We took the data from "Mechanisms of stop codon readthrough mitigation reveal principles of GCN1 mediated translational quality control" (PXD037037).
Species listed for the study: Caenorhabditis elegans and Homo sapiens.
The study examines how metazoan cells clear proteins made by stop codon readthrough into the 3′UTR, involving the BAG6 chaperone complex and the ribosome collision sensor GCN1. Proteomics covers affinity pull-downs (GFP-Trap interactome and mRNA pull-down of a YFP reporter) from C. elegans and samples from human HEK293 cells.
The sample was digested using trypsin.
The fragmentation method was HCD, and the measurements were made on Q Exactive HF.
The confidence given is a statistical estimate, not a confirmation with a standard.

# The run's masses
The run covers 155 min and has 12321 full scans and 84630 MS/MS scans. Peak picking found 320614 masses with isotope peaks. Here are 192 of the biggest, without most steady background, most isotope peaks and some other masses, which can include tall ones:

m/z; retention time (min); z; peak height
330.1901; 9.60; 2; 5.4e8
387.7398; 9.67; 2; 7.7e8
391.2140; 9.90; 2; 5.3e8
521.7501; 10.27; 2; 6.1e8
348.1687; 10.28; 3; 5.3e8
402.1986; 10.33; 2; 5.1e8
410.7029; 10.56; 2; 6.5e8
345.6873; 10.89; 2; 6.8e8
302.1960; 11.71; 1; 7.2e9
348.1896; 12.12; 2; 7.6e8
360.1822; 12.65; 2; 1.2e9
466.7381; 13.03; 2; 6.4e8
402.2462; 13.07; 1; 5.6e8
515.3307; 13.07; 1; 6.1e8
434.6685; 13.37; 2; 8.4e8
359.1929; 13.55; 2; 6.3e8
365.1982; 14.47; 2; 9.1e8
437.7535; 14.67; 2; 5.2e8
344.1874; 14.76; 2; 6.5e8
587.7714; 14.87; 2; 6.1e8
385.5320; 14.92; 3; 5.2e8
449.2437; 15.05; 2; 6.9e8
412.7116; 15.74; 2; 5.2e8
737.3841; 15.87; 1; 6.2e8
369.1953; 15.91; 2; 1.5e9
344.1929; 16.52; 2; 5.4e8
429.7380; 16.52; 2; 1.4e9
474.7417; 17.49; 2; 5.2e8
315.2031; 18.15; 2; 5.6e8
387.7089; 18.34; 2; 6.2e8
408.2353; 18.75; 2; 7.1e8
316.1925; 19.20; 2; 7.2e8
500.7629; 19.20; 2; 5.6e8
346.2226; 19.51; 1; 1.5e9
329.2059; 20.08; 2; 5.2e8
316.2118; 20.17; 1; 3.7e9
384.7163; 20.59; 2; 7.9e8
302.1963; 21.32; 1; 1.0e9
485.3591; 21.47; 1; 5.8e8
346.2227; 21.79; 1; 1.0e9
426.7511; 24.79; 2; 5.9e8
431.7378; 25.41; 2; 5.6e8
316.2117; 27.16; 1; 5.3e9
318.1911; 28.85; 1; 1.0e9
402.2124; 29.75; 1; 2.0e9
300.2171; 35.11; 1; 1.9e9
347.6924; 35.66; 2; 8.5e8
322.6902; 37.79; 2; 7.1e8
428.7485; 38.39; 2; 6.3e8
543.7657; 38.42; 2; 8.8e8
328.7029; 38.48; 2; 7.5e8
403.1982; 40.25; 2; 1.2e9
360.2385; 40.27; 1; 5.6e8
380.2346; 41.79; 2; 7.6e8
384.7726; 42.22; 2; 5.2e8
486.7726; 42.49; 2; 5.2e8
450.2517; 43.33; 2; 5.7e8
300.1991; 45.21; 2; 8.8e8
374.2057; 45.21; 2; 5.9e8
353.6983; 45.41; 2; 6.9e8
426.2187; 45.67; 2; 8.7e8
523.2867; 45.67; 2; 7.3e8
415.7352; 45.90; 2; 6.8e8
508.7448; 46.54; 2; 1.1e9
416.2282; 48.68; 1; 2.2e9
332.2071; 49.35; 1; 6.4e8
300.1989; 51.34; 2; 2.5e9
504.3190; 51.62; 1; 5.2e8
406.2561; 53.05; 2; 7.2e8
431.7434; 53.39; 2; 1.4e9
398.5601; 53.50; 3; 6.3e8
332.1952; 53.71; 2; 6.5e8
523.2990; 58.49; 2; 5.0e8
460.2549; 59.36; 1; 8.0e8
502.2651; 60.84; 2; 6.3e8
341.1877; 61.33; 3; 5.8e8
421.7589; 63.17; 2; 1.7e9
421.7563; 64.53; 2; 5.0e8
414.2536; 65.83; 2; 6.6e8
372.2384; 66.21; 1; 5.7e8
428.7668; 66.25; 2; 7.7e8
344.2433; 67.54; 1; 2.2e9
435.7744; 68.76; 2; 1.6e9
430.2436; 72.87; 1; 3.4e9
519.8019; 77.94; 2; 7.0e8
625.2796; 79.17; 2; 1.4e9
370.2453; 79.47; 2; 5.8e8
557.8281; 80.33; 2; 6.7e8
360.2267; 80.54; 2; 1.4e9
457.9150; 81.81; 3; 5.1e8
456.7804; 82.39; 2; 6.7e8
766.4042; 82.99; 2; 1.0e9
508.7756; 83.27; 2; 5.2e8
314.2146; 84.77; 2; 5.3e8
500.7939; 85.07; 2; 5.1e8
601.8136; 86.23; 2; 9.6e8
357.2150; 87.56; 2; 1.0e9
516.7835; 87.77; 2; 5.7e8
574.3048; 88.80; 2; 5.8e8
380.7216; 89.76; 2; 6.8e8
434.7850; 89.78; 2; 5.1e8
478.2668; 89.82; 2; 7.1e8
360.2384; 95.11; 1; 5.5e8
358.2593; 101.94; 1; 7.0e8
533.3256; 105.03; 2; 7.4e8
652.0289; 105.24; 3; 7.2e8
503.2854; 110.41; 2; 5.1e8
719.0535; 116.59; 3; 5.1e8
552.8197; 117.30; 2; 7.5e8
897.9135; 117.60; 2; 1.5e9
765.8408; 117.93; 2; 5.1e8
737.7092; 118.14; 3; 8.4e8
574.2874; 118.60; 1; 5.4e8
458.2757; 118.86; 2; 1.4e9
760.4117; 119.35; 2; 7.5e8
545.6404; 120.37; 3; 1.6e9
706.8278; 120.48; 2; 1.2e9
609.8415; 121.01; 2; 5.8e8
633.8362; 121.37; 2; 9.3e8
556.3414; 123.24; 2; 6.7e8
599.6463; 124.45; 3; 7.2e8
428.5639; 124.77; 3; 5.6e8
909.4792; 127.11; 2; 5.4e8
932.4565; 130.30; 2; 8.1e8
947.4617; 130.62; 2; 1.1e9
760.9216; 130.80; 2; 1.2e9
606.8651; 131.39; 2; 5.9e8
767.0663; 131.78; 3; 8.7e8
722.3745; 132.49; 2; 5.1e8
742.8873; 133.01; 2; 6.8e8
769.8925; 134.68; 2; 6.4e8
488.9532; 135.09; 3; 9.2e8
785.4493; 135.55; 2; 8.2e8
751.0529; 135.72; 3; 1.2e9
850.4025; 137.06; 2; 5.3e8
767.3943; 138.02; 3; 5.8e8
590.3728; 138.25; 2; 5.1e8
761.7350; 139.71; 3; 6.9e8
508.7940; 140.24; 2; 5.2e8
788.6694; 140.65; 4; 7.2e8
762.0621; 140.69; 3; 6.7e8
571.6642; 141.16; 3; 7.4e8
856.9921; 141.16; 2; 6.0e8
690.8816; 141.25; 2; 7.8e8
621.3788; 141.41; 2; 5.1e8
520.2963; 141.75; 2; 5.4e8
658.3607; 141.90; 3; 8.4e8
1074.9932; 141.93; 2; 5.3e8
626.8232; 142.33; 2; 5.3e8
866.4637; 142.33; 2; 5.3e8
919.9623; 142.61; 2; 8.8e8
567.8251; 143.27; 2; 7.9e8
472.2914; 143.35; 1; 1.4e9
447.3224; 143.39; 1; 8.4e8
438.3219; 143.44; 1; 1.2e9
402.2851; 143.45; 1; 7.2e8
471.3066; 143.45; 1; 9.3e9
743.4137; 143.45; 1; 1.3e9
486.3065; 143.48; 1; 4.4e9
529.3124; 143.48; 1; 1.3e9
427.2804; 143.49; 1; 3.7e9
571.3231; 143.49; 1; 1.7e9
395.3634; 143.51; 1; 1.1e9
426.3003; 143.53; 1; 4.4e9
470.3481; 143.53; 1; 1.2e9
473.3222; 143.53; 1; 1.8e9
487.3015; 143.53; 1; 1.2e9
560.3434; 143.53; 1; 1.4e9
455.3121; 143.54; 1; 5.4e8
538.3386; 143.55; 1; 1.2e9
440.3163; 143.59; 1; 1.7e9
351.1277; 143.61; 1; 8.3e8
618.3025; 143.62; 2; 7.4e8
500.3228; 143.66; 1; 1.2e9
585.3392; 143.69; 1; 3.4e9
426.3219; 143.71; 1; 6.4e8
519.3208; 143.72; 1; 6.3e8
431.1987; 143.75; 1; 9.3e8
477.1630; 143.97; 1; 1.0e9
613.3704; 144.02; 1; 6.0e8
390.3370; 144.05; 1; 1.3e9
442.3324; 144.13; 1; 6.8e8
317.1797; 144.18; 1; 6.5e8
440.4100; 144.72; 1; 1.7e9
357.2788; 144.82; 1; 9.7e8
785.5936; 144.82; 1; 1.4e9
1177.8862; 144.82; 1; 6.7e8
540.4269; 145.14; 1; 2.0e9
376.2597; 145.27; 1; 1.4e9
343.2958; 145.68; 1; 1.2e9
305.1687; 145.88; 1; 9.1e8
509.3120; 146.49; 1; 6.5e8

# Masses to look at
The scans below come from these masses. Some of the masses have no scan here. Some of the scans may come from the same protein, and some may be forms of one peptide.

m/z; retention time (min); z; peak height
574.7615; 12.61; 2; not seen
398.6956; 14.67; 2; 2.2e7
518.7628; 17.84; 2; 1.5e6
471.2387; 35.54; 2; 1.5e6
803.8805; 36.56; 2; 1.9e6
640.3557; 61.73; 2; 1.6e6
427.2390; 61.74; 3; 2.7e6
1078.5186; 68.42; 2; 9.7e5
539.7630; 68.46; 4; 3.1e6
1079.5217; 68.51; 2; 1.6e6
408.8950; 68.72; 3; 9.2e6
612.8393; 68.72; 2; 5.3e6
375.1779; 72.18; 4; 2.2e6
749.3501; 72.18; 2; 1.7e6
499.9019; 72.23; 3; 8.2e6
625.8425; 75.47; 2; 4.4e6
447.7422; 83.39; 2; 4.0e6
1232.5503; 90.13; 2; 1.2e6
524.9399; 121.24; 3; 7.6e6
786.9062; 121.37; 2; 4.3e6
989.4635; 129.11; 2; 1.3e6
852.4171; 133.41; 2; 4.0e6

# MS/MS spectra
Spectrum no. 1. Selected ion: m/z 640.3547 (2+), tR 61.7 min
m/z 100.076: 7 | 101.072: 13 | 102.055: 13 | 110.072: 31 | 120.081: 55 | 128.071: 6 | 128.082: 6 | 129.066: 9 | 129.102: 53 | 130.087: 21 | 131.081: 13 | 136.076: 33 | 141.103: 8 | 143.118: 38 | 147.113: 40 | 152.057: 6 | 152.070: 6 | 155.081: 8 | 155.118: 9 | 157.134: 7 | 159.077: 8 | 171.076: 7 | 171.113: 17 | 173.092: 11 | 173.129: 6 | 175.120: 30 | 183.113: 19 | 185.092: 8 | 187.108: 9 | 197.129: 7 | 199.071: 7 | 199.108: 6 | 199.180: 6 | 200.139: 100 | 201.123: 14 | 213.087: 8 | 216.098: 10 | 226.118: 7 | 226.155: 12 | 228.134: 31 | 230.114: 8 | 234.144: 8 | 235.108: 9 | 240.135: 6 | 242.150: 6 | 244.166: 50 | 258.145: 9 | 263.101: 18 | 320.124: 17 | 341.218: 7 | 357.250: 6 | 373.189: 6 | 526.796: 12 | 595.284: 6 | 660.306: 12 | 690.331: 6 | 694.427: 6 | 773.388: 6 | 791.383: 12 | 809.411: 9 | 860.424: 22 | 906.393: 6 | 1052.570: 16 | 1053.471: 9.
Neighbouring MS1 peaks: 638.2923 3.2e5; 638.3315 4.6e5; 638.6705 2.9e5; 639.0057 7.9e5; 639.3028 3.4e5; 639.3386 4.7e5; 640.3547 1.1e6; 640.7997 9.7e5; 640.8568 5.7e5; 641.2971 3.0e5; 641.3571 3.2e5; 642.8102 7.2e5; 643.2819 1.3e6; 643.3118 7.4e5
Putative peptide: NITQEHVTLPK
P(correct): 0.99
From: Ribosome biogenesis protein NOP53 (Y39B6A.33, Q9NEU5)
Peak assignments: 200.139: a(2), 129.102: y(1)-H2O, 244.166: y(2), 147.113: y(1), 228.134: b(2), 110.072: imm(H), 130.087: y(1)-NH3, 1052.570: y(9), 101.072: imm(Q), 102.055: imm(E), 526.796: y(9)++, 226.155: y(2)-H2O, 694.427: y(6), 357.250: y(3)

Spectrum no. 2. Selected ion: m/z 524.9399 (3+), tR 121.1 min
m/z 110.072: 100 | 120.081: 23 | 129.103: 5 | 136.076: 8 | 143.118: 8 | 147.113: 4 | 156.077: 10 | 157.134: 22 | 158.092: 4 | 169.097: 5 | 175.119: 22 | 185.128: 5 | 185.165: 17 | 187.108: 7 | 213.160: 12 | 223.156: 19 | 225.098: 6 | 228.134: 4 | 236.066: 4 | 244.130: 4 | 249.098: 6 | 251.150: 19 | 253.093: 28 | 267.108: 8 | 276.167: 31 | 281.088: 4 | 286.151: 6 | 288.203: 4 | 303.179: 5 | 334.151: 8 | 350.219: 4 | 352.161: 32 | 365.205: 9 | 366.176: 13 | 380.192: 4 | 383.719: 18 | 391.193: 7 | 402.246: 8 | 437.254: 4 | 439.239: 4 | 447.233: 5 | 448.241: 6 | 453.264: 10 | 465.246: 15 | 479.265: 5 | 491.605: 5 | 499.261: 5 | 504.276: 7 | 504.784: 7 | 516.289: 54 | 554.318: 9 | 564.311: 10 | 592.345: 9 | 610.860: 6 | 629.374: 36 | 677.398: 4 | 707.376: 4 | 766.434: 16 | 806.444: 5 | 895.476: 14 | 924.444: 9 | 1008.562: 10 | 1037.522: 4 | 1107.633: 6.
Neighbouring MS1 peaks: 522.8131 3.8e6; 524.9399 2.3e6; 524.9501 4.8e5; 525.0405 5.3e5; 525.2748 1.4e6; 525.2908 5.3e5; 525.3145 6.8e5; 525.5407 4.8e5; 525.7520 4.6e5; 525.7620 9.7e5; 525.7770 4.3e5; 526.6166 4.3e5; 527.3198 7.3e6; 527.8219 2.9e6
Putative peptide: AIVDHISDAFLDTR
P(correct): 0.99
From: Alpha-catenin-like protein hmp-1 (hmp-1, P90947)
Peak assignments: 110.072: imm(H), 352.161: int VDH, 276.167: y(2), 120.081: imm(F), 175.119: y(1), 157.134: a(2), 465.246: int IVDH, 366.176: int DHI, 924.444: y(8), 391.193: y(3), 504.276: y(4), 185.128: b(2), 244.130: y(4)-NH3++, 1037.522: y(9), 158.092: y(1)-NH3

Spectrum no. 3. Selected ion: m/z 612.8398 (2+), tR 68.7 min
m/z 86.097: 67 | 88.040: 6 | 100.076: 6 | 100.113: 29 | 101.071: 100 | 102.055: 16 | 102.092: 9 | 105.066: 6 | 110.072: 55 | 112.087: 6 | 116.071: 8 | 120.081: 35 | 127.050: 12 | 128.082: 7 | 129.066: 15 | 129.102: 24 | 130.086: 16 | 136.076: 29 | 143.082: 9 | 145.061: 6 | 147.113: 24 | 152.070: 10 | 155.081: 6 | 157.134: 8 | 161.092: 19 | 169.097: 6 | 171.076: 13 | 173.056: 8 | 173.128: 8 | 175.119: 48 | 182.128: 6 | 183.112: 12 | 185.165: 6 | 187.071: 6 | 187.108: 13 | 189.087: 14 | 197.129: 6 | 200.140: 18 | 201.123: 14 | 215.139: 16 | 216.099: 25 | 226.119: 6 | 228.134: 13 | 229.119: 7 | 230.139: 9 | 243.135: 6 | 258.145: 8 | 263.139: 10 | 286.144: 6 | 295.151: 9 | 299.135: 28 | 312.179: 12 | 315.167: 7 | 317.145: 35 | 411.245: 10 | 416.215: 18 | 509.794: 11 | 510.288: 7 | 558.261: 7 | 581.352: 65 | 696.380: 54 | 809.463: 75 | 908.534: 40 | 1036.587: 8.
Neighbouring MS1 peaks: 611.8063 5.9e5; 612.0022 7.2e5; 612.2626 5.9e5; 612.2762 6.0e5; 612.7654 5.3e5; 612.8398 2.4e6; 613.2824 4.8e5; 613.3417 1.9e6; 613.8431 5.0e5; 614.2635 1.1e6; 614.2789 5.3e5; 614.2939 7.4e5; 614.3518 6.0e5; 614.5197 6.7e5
Putative peptide: TSQVIDGLVHR
P(correct): 0.99
From: Innexin-2 (inx-2, Q9U3K5)
Peak assignments: 101.071: imm(Q), 809.463: y(7), 86.097: imm(L/I), 581.352: y(5), 110.072: imm(H), 696.380: y(6), 175.119: y(1), 908.534: y(8), 317.145: b(3), 299.135: b(3)-H2O, 216.099: int SQ, 161.092: a(2), 416.215: b(4), 200.140: int QV-CO, 189.087: b(2), 201.123: int ID-CO, 228.134: int QV, 171.076: b(2)-H2O, 312.179: y(2), 509.794: y(9)-H2O++, 411.245: y(3), 295.151: y(2)-NH3, 173.056: int DG, 1036.587: y(9), 315.167: int SQV, 229.119: int ID, 510.288: y(9)-NH3++, 145.061: int DG-CO, 112.087: imm(R-NH3), 88.040: imm(D)

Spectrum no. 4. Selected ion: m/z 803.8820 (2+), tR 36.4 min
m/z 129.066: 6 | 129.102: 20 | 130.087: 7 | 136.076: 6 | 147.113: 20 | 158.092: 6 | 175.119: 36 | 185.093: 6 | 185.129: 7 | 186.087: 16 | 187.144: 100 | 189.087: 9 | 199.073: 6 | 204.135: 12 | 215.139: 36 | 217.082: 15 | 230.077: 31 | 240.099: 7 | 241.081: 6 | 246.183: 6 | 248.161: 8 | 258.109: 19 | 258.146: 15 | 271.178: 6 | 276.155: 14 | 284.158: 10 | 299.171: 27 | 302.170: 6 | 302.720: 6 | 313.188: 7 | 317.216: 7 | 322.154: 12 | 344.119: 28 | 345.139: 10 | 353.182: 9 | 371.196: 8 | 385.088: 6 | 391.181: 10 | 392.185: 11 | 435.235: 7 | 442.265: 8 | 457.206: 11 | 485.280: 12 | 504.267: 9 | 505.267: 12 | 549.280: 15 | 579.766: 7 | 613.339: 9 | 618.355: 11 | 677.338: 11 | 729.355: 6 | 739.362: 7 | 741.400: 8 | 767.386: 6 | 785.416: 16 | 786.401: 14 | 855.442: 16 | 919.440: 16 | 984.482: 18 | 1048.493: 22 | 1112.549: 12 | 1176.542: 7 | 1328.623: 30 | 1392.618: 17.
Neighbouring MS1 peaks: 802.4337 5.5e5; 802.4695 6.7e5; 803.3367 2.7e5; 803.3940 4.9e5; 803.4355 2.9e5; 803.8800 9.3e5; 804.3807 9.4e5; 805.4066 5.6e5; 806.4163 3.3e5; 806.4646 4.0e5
Putative peptide: TISEQENQQNLM[+15.9949]R
P(correct): 0.99
From: Alpha-catenin-like protein hmp-1 (hmp-1, P90947)
Peak assignments: 187.144: a(2), 175.119: y(1), 215.139: b(2), 1328.623: y(11)-CH4SO, 984.482: y(8)-CH4SO, 1392.618: y(11), 919.440: y(7), 855.442: y(7)-CH4SO, 549.280: y(4), 485.280: y(4)-CH4SO, 322.154: y(2), 1112.549: y(9)-CH4SO, 677.338: y(5), 345.139: int SEQ, 284.158: b(3)-H2O, 613.339: y(5)-CH4SO, 741.400: y(6)-CH4SO, 1176.542: y(9), 435.235: y(3), 579.766: y(9)-H2O++, 158.092: y(1)-NH3, 302.170: b(3)

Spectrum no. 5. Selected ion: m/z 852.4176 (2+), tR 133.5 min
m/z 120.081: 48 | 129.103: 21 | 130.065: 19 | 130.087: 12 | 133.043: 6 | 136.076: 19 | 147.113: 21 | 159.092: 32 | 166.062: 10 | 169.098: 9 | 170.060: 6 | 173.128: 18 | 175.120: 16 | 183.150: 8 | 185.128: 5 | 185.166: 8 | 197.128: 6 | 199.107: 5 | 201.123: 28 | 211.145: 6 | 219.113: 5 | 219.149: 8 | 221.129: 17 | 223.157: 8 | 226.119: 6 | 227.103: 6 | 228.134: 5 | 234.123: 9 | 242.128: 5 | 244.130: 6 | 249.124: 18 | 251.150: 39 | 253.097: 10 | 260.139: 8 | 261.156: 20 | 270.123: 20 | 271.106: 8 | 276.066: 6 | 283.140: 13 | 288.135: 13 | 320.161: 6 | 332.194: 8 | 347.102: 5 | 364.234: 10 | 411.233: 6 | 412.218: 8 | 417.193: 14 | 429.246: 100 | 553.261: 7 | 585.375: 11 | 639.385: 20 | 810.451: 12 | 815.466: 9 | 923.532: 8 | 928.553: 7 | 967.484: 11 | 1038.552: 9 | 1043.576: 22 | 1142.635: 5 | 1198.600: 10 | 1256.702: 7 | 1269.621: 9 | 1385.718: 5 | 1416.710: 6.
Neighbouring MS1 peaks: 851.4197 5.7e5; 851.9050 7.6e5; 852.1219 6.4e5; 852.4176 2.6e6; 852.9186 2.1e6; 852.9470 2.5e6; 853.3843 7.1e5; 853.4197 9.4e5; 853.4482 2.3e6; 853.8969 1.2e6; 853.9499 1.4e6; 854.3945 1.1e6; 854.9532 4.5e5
Putative peptide: WTFAC[+57.0215]DLGNPLPANK
P(correct): 0.99
From: Integrin alpha pat-2 (pat-2, P34446)
Peak assignments: 429.246: y(4), 120.081: imm(F), 159.092: imm(W), 147.113: y(1), 129.103: y(1)-H2O, 270.123: b(2)-H2O, 639.385: y(6), 261.156: y(2), 417.193: b(3)-H2O, 288.135: b(2), 283.140: int PAN, 810.451: y(8), 130.087: y(1)-NH3, 1198.600: y(11), 1269.621: y(12), 1038.552: y(10), 169.098: int PA, 183.150: int PL-CO, 923.532: y(9), 412.218: y(4)-NH3, 332.194: y(3), 260.139: a(2), 211.145: int PL, 276.066: int C[+57.0215]D, 244.130: y(2)-NH3, 1416.710: y(13), 133.043: imm(C(cam)), 411.233: y(4)-H2O, 219.113: int FA, 347.102: int AC[+57.0215]D
Apparently also in the isolation window: TFAENVDLTEPILSR, charge 2, m/z 852.95; its peaks: 175.120: y(1), 249.124: b(2), 320.161: b(3), 585.375: y(5), 815.466: y(7), 928.553: y(8), 1043.576: y(9)

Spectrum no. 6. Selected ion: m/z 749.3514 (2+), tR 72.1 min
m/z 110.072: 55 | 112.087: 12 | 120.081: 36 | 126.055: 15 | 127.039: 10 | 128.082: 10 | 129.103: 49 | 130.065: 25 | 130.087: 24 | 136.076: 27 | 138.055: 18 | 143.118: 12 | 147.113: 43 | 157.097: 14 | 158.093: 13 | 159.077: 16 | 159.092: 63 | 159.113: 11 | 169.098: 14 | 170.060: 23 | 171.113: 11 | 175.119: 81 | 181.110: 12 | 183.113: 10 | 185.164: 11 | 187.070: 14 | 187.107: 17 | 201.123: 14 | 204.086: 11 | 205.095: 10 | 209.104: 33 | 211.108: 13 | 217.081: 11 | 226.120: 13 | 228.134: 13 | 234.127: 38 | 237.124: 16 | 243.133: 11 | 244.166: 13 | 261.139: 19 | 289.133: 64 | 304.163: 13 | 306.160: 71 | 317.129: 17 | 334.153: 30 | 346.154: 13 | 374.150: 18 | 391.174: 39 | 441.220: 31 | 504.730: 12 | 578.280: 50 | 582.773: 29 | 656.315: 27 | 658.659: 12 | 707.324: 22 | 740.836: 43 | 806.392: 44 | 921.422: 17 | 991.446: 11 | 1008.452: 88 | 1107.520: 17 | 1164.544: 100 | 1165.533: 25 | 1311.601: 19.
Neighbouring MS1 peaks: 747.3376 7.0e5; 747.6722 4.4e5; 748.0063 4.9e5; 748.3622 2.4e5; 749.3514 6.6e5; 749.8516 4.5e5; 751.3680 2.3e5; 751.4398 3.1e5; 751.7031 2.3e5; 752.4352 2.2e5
Putative peptide: WFGVSDVEHHER
P(correct): 0.99
From: NADH dehydrogenase [ubiquinone] 1 beta subcomplex subunit 5, mitochondrial (ndub-5, H2KYV1)
Peak assignments: 1164.544: y(10), 1008.452: y(8), 175.119: y(1), 306.160: a(2), 159.092: imm(W), 110.072: imm(H), 578.280: y(4), 129.103: int GV-CO, 806.392: y(6), 740.836: precursor-NH3++, 391.174: b(3), 120.081: imm(F), 441.220: y(3), 334.153: b(2), 582.773: y(10)++, 656.315: y(11)++, 707.324: y(5), 1311.601: y(11), 921.422: y(7), 1107.520: y(9), 187.107: int VS, 169.098: int VS-H2O, 157.097: int GV, 304.163: y(2), 158.093: y(1)-NH3, 112.087: imm(R-NH3), 504.730: y(8)++, 159.113: int VS-CO

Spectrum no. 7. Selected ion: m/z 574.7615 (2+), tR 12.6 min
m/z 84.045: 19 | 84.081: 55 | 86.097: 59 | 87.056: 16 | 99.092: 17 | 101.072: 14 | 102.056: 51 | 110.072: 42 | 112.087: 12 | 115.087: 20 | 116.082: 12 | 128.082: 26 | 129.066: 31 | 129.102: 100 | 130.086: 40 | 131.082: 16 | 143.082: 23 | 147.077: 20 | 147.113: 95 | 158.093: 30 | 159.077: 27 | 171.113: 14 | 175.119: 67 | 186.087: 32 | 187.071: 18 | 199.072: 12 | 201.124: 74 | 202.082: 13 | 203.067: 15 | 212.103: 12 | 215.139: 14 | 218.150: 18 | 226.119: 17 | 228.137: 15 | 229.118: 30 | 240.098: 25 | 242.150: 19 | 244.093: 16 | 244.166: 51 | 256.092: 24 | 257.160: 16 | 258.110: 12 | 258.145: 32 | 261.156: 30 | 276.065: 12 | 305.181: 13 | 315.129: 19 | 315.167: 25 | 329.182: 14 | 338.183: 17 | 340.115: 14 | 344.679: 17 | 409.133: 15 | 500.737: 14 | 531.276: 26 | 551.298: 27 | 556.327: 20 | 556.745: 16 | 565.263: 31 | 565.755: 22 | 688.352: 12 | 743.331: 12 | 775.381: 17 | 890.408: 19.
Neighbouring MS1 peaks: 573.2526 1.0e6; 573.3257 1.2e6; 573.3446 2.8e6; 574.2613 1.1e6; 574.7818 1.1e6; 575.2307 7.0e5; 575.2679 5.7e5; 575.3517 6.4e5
Putative peptide: EQDSHNVYR via the M+1 peak
P(correct): 0.99
From: Ribosome biogenesis protein NOP53 (Y39B6A.33, Q9NEU5)
Peak assignments: 175.119: y(1), 102.056: a(1), 110.072: imm(H), 565.263: precursor-H2O++, 158.093: y(1)-NH3, 551.298: y(4), 240.098: b(2)-H2O, 565.755: precursor-NH3++, 890.408: y(7), 84.045: imm(E-H2O), 344.679: y(5)++, 775.381: y(6), 338.183: y(2), 87.056: imm(N), 500.737: y(8)-H2O++, 101.072: imm(Q), 258.110: b(2), 688.352: y(5), 112.087: imm(R-NH3)

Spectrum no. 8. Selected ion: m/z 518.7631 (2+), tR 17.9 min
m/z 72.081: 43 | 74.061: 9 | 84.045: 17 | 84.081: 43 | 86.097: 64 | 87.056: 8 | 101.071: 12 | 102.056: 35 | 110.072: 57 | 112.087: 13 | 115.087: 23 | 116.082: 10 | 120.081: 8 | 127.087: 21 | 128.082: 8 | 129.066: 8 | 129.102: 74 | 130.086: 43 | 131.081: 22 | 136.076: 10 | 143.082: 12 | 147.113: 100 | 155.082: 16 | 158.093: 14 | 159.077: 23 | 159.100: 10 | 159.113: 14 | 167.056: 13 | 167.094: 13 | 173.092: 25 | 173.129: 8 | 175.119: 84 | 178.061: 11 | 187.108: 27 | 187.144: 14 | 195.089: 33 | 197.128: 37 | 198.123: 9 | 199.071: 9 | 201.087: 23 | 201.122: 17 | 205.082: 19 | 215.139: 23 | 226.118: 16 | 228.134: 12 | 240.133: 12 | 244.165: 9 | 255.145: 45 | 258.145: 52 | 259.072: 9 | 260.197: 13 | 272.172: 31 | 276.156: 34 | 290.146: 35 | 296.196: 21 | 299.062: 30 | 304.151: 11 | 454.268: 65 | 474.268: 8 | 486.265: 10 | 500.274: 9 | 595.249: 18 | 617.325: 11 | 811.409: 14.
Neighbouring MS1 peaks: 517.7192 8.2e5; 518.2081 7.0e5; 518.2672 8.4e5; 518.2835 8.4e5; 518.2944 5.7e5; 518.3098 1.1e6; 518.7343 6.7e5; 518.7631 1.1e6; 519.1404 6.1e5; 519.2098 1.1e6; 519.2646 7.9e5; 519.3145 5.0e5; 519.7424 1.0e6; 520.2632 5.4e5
Putative peptide: PQGHVLDDR
P(correct): 0.45
Alternatives: something unlisted [0.55]
From: Ribosome biogenesis protein NOP53 (Y39B6A.33, Q9NEU5), if the peptide is right
Peak assignments: 175.119: y(1), 86.097: imm(L/I), 110.072: imm(H), 255.145: a(3), 72.081: imm(V), 290.146: y(2), 84.045: imm(Q-NH3), 226.118: b(2), 158.093: y(1)-NH3, 811.409: y(7), 112.087: imm(R-NH3), 101.071: imm(Q), 617.325: y(5), 198.123: a(2)

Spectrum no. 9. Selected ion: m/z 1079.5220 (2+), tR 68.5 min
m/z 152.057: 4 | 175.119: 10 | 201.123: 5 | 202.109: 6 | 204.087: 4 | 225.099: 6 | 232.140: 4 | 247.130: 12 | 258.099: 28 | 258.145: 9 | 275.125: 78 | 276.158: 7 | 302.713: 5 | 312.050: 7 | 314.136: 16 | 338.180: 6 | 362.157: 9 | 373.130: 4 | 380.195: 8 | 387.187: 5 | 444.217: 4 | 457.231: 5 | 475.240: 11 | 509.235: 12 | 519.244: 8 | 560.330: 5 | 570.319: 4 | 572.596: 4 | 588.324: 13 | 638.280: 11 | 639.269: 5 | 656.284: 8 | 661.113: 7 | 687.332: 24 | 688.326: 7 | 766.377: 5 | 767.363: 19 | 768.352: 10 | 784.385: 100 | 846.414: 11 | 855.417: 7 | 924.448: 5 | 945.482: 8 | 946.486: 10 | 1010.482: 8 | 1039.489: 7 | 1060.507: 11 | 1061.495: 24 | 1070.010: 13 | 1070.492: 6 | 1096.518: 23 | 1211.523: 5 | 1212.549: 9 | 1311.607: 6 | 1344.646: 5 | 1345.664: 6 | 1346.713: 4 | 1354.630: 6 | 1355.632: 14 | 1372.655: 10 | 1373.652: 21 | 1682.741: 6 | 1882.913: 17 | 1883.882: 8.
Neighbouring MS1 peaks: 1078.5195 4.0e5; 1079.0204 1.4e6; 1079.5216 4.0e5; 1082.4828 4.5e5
Putative peptide: HHSLIEEVDGPSAPPANEEK via the M+2 peak
P(correct): 0.99
From: Innexin-2 (inx-2, Q9U3K5)
Peak assignments: 784.385: y(7), 275.125: b(2), 687.332: y(6), 1096.518: y(11), 1373.652: b(13) isotope, 767.363: y(7)-NH3, 1355.632: b(13)-H2O isotope, 588.324: b(5), 1070.010: precursor-NH3++, 509.235: int PPANE, 247.130: a(2), 1060.507: b(9), 475.240: b(4), 638.280: int PPANEE, 846.414: b(7), 1372.655: b(13), 946.486: b(8) isotope, 258.145: y(2)-H2O, 362.157: b(3), 945.482: b(8), 519.244: y(4), 380.195: int PPAN, 1039.489: y(10), 855.417: y(8), 276.158: y(2), 338.180: int HSL, 225.099: int HS, 1354.630: b(13)-H2O, 560.330: a(5), 201.123: int SL, 924.448: y(9)-H2O, 387.187: y(3)-H2O, 457.231: b(4)-H2O, 766.377: y(7)-H2O, 570.319: b(5)-H2O

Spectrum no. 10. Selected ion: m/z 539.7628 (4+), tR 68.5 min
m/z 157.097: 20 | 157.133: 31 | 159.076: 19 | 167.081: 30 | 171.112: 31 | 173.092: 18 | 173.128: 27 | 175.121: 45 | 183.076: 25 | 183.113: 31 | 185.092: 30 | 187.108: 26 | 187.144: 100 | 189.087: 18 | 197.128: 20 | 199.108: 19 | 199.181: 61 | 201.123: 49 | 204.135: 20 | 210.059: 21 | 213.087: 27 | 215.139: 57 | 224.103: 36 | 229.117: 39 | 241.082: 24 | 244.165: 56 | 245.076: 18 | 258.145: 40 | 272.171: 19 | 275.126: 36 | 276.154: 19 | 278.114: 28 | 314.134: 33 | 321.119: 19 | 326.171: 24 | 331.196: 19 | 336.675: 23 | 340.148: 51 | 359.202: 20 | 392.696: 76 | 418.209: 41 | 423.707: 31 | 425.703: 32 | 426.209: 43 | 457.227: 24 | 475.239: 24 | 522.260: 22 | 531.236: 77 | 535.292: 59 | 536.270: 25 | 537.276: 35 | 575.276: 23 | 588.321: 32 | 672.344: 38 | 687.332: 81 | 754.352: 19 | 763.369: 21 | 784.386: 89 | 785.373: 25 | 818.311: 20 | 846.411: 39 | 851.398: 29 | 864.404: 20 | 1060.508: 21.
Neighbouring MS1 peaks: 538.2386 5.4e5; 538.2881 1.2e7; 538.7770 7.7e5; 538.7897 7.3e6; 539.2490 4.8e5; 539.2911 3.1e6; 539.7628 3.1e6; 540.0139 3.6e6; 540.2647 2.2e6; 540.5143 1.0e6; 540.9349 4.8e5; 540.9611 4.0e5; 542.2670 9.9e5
Putative peptide: HHSLIEEVDGPSAPPANEEK
P(correct): 0.90
From: Innexin-2 (inx-2, Q9U3K5)
Peak assignments: 784.386: y(7), 687.332: y(6), 392.696: y(7)++, 258.145: y(2)-H2O, 846.411: b(7), 229.117: b(4)-H2O++, 275.126: b(2), 588.321: b(5), 423.707: b(7)++, 457.227: b(4)-H2O, 475.239: b(4), 1060.508: b(9), 276.154: y(2)

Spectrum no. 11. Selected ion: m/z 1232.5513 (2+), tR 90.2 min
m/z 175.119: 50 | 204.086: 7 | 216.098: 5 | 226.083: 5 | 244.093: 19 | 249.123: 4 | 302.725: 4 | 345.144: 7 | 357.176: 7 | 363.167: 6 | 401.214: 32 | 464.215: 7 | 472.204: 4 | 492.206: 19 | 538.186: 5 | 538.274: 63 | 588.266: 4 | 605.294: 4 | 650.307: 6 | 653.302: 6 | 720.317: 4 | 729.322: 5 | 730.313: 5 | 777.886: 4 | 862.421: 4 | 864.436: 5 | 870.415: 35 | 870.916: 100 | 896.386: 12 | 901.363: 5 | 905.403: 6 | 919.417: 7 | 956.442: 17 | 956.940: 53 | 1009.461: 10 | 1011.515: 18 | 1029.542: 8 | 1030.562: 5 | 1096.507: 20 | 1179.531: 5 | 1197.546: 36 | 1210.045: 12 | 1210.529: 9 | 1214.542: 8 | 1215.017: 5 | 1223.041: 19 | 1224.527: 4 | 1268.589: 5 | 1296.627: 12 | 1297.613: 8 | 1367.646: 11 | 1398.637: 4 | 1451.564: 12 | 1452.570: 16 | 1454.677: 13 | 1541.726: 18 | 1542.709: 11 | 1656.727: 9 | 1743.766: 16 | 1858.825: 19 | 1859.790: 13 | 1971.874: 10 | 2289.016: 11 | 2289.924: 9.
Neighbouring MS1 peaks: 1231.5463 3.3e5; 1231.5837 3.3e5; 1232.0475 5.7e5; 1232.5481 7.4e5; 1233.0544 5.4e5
Putative peptide: FTNELDSDSSAVTSLNEDHPER via the M+1 peak
P(correct): 0.99
From: Innexin-2 (inx-2, Q9U3K5)
Peak assignments: 538.274: y(4), 175.119: y(1), 1197.546: y(10), 401.214: y(3), 1096.507: y(9), 1858.825: y(17), 1223.041: precursor-H2O++, 492.206: b(4), 244.093: int NE, 1541.726: y(14), 1743.766: y(16), 1454.677: y(13), 1296.627: y(11), 896.386: y(7), 2289.016: b(21), 1367.646: y(12), 1009.461: y(8), 1971.874: y(18), 1656.727: y(15), 357.176: int NEL, 464.215: a(4), 363.167: b(3), 653.302: y(5), 216.098: int TN, 226.083: int NE-H2O, 1179.531: y(10)-H2O, 605.294: b(5), 720.317: b(6), 472.204: int NELD, 249.123: b(2), 588.266: b(5)-NH3

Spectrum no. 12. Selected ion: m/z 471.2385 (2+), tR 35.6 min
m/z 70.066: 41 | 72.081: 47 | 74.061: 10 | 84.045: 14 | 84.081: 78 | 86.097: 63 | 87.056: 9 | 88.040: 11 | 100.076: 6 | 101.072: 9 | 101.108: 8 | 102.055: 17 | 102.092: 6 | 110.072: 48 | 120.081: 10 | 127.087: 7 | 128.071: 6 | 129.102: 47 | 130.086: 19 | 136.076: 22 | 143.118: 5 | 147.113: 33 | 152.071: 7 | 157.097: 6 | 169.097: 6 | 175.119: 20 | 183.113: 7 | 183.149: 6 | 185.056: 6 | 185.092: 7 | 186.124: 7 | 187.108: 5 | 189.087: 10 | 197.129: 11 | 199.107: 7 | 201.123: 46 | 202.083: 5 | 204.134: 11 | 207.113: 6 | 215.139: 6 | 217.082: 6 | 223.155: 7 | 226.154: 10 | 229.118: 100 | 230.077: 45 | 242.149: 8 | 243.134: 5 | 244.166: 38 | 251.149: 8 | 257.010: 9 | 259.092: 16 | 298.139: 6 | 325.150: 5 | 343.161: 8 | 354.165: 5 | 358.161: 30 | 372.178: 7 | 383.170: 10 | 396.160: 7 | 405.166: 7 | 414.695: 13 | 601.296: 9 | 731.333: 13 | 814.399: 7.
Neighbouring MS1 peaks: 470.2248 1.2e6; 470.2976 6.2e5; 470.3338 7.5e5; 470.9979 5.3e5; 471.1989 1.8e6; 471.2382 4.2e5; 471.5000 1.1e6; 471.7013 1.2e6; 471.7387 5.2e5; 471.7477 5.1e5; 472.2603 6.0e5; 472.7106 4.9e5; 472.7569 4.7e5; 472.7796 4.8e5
Putative peptide: IPSADDAPR
P(correct): 0.90
From: xanthine dehydrogenase (xdh-1, O17892)
Peak assignments: 86.097: imm(L/I), 70.066: imm(P), 175.119: y(1), 414.695: y(8)++, 731.333: y(7), 88.040: imm(D), 183.149: a(2)

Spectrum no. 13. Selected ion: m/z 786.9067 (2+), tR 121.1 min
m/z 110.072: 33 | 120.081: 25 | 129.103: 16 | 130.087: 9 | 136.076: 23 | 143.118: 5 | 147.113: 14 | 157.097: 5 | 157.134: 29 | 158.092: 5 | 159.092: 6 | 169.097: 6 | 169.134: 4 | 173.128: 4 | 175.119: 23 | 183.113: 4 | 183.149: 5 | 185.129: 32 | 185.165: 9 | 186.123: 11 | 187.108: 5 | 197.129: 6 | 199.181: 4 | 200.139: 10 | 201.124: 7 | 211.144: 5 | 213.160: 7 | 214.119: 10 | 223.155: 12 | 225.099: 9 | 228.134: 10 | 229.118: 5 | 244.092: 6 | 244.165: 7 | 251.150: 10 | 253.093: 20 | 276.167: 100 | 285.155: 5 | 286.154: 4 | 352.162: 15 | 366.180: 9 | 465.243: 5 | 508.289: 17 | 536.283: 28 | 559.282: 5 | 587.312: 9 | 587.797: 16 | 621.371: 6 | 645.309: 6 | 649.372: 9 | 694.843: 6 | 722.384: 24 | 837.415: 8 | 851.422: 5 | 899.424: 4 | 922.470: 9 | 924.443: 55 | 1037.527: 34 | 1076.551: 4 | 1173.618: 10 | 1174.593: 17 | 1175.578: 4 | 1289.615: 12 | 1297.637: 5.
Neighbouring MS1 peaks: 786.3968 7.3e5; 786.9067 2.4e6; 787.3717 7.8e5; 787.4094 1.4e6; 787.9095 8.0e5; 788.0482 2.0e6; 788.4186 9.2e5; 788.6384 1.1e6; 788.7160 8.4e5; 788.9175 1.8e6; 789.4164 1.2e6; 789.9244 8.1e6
Same neutral mass as scan 2, at another charge and at about the same time. Shared peaks include that scan's b(2), y(1), y(2), y(8) and y(9).
Putative peptide: AIVDHISDAFLDTR
P(correct): 0.99
From: Alpha-catenin-like protein hmp-1 (hmp-1, P90947)
Peak assignments: 276.167: y(2), 924.443: y(8), 1037.527: y(9), 110.072: imm(H), 185.129: b(2), 157.134: a(2), 536.283: b(5), 120.081: imm(F), 722.384: y(6), 175.119: y(1), 253.093: int DH, 508.289: a(5), 1174.593: y(10), 587.797: y(10)++, 352.162: int VDH, 1289.615: y(11), 223.155: int HI-CO, 251.150: int HI, 185.165: int IV-CO, 649.372: b(6), 922.470: b(9), 225.099: int DH-CO, 366.180: int DHI, 837.415: y(7), 201.124: int IS, 213.160: int IV, 621.371: a(6), 645.309: y(11)++, 694.843: y(12)++, 1297.637: b(12), 229.118: int LD, 158.092: y(1)-NH3, 465.243: int IVDH, 851.422: b(8), 183.113: int IS-H2O, 173.128: int IS-CO

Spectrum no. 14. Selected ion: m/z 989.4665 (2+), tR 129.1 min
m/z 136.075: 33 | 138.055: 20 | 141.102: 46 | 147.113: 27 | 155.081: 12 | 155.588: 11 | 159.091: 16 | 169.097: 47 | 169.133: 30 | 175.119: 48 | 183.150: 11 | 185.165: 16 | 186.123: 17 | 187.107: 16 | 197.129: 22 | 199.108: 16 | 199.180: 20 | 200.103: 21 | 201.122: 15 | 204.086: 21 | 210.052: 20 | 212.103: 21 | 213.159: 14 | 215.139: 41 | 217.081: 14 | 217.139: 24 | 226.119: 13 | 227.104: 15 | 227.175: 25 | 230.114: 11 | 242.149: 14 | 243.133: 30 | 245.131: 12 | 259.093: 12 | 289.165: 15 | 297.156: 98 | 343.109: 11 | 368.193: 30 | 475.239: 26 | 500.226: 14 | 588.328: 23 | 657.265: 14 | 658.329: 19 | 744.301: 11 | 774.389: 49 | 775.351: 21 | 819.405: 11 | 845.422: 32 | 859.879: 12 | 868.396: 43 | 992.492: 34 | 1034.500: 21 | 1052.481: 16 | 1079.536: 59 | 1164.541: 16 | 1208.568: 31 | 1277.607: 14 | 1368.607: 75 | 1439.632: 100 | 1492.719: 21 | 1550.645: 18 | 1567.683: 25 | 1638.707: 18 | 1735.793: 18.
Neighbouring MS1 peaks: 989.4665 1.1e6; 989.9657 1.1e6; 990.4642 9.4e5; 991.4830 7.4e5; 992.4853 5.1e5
Putative peptide: LEPAQAC[+57.0215]ESFAGEIWNR
P(correct): 0.99
From: Innexin-2 (inx-2, Q9U3K5)
Peak assignments: 1439.632: y(12), 297.156: int PAQ, 1368.607: y(11), 1079.536: y(9), 774.389: y(6), 175.119: y(1), 169.097: int PA, 141.102: int PA-CO, 868.396: y(15)++, 215.139: a(2), 992.492: y(8), 845.422: y(7), 1208.568: y(10), 243.133: b(2), 368.193: int PAQA, 475.239: y(3), 1567.683: y(13), 588.328: y(4), 200.103: int AQ, 775.351: y(13)-H2O++, 1638.707: y(14), 1735.793: y(15), 1550.645: y(13)-NH3, 199.108: int EP-CO, 159.091: imm(W), 289.165: y(2), 227.104: int EP, 217.081: int ES, 657.265: int PAQAC[+57.0215]E, 859.879: y(15)-NH3++

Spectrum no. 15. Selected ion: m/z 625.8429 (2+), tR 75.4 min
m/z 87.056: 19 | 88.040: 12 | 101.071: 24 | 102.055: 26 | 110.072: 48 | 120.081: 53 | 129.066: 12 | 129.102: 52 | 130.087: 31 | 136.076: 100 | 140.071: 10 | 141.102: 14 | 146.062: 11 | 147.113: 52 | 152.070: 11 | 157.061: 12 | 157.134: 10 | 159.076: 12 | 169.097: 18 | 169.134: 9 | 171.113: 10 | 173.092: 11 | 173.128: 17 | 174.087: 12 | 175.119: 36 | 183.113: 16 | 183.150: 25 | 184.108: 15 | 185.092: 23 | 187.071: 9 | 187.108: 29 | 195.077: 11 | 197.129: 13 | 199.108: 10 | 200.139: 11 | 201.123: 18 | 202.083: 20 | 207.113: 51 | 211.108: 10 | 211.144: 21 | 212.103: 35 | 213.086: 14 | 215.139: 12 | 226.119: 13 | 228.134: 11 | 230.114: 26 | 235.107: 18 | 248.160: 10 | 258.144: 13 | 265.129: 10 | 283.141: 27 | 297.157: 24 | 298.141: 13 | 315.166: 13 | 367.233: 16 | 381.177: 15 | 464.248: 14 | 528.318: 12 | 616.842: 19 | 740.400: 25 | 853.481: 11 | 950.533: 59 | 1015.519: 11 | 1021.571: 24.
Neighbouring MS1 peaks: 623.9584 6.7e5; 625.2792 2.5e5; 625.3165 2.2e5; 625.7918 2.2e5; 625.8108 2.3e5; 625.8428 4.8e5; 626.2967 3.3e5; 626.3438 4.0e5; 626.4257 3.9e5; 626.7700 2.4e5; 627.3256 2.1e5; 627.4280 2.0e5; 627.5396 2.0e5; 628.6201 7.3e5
Putative peptide: QTAPLLYTSTR
P(correct): 0.99
From: Alpha-catenin-like protein hmp-1 (hmp-1, P90947)
Peak assignments: 136.076: imm(Y), 950.533: y(8), 175.119: y(1), 212.103: b(2)-H2O, 283.141: b(3)-H2O, 230.114: b(2), 740.400: y(6), 101.071: a(1), 1021.571: y(9), 616.842: precursor-H2O++, 381.177: b(4)-NH3, 213.086: b(2)-NH3, 464.248: y(4), 853.481: y(7)

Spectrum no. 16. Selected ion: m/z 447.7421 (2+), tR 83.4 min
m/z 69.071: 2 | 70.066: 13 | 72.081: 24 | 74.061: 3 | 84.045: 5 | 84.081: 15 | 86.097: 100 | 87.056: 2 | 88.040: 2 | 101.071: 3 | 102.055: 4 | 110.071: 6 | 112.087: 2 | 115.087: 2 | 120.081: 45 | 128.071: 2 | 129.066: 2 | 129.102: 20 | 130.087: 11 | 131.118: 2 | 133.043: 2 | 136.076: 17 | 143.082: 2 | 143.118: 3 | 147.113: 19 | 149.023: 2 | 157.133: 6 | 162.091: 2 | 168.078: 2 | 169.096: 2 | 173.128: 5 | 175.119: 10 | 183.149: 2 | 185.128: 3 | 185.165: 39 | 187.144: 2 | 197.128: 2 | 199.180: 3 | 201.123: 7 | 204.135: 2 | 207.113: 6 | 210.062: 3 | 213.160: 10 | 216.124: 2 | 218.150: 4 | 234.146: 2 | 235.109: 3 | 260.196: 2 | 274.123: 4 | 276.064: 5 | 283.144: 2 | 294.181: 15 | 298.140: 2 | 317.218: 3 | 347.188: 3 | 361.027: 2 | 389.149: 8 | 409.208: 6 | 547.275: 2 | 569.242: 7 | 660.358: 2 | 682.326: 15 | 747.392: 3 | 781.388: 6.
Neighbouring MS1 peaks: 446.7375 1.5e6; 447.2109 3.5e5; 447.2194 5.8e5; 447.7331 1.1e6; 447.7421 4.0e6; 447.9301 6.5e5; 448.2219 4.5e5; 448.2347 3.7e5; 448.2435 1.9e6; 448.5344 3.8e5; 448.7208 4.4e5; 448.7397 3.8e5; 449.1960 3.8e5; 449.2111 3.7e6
Putative peptide: IVLC[+57.0215]DFK
P(correct): 0.99
From: Innexin-2 (inx-2, Q9U3K5)
Peak assignments: 86.097: imm(L/I), 120.081: imm(F), 185.165: a(2), 72.081: imm(V), 129.102: y(1)-H2O, 147.113: y(1), 682.326: y(5), 294.181: y(2), 84.081: imm(K-NH3), 130.087: y(1)-NH3, 213.160: b(2), 389.149: int LC[+57.0215]D, 569.242: y(4), 781.388: y(6), 409.208: y(3), 276.064: int C[+57.0215]D, 274.123: int LC[+57.0215], 88.040: imm(D), 133.043: imm(C(cam))

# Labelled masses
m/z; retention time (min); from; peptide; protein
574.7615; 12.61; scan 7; EQDSHNVYR via the M+1 peak; Y39B6A.33
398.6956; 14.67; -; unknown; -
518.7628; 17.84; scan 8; PQGHVLDDR (only a guess); Y39B6A.33, if the peptide is right
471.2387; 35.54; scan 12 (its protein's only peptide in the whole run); IPSADDAPR; xdh-1 (rests on one peptide)
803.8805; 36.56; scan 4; TISEQENQQNLM[+15.9949]R; hmp-1
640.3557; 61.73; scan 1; NITQEHVTLPK; Y39B6A.33
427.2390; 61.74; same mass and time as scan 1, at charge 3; NITQEHVTLPK; Y39B6A.33
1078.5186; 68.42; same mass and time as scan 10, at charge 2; HHSLIEEVDGPSAPPANEEK; inx-2
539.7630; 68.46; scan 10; HHSLIEEVDGPSAPPANEEK; inx-2
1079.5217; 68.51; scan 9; HHSLIEEVDGPSAPPANEEK via the M+2 peak; inx-2
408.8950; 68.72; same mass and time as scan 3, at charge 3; TSQVIDGLVHR; inx-2
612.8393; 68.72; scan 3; TSQVIDGLVHR; inx-2
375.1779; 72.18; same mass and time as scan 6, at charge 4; WFGVSDVEHHER; ndub-5
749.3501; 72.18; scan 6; WFGVSDVEHHER; ndub-5
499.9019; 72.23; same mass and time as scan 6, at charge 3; WFGVSDVEHHER; ndub-5
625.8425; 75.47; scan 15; QTAPLLYTSTR; hmp-1
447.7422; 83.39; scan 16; IVLC[+57.0215]DFK; inx-2
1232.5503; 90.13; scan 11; FTNELDSDSSAVTSLNEDHPER via the M+1 peak; inx-2
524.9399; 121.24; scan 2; AIVDHISDAFLDTR; hmp-1
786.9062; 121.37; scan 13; AIVDHISDAFLDTR; hmp-1
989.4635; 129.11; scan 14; LEPAQAC[+57.0215]ESFAGEIWNR; inx-2
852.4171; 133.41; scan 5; WTFAC[+57.0215]DLGNPLPANK; pat-2

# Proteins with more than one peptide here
- Scans 1 and 7: 2 peptides of Ribosome biogenesis protein NOP53 (Y39B6A.33, Q9NEU5). These scans cover residues 85-95 and 313-321 of its 438 residues. Scan 8 may belong here too.
- Scans 2, 4, 13 and 15: 3 peptides of Alpha-catenin-like protein hmp-1 (hmp-1, P90947). These scans cover residues 211-221, 379-392 and 668-680 of its 927 residues.
- Scans 3, 9, 10, 11, 14 and 16: 5 peptides of Innexin-2 (inx-2, Q9U3K5). These scans cover residues 150-166, 239-245, 347-379 and 397-416 of its 419 residues.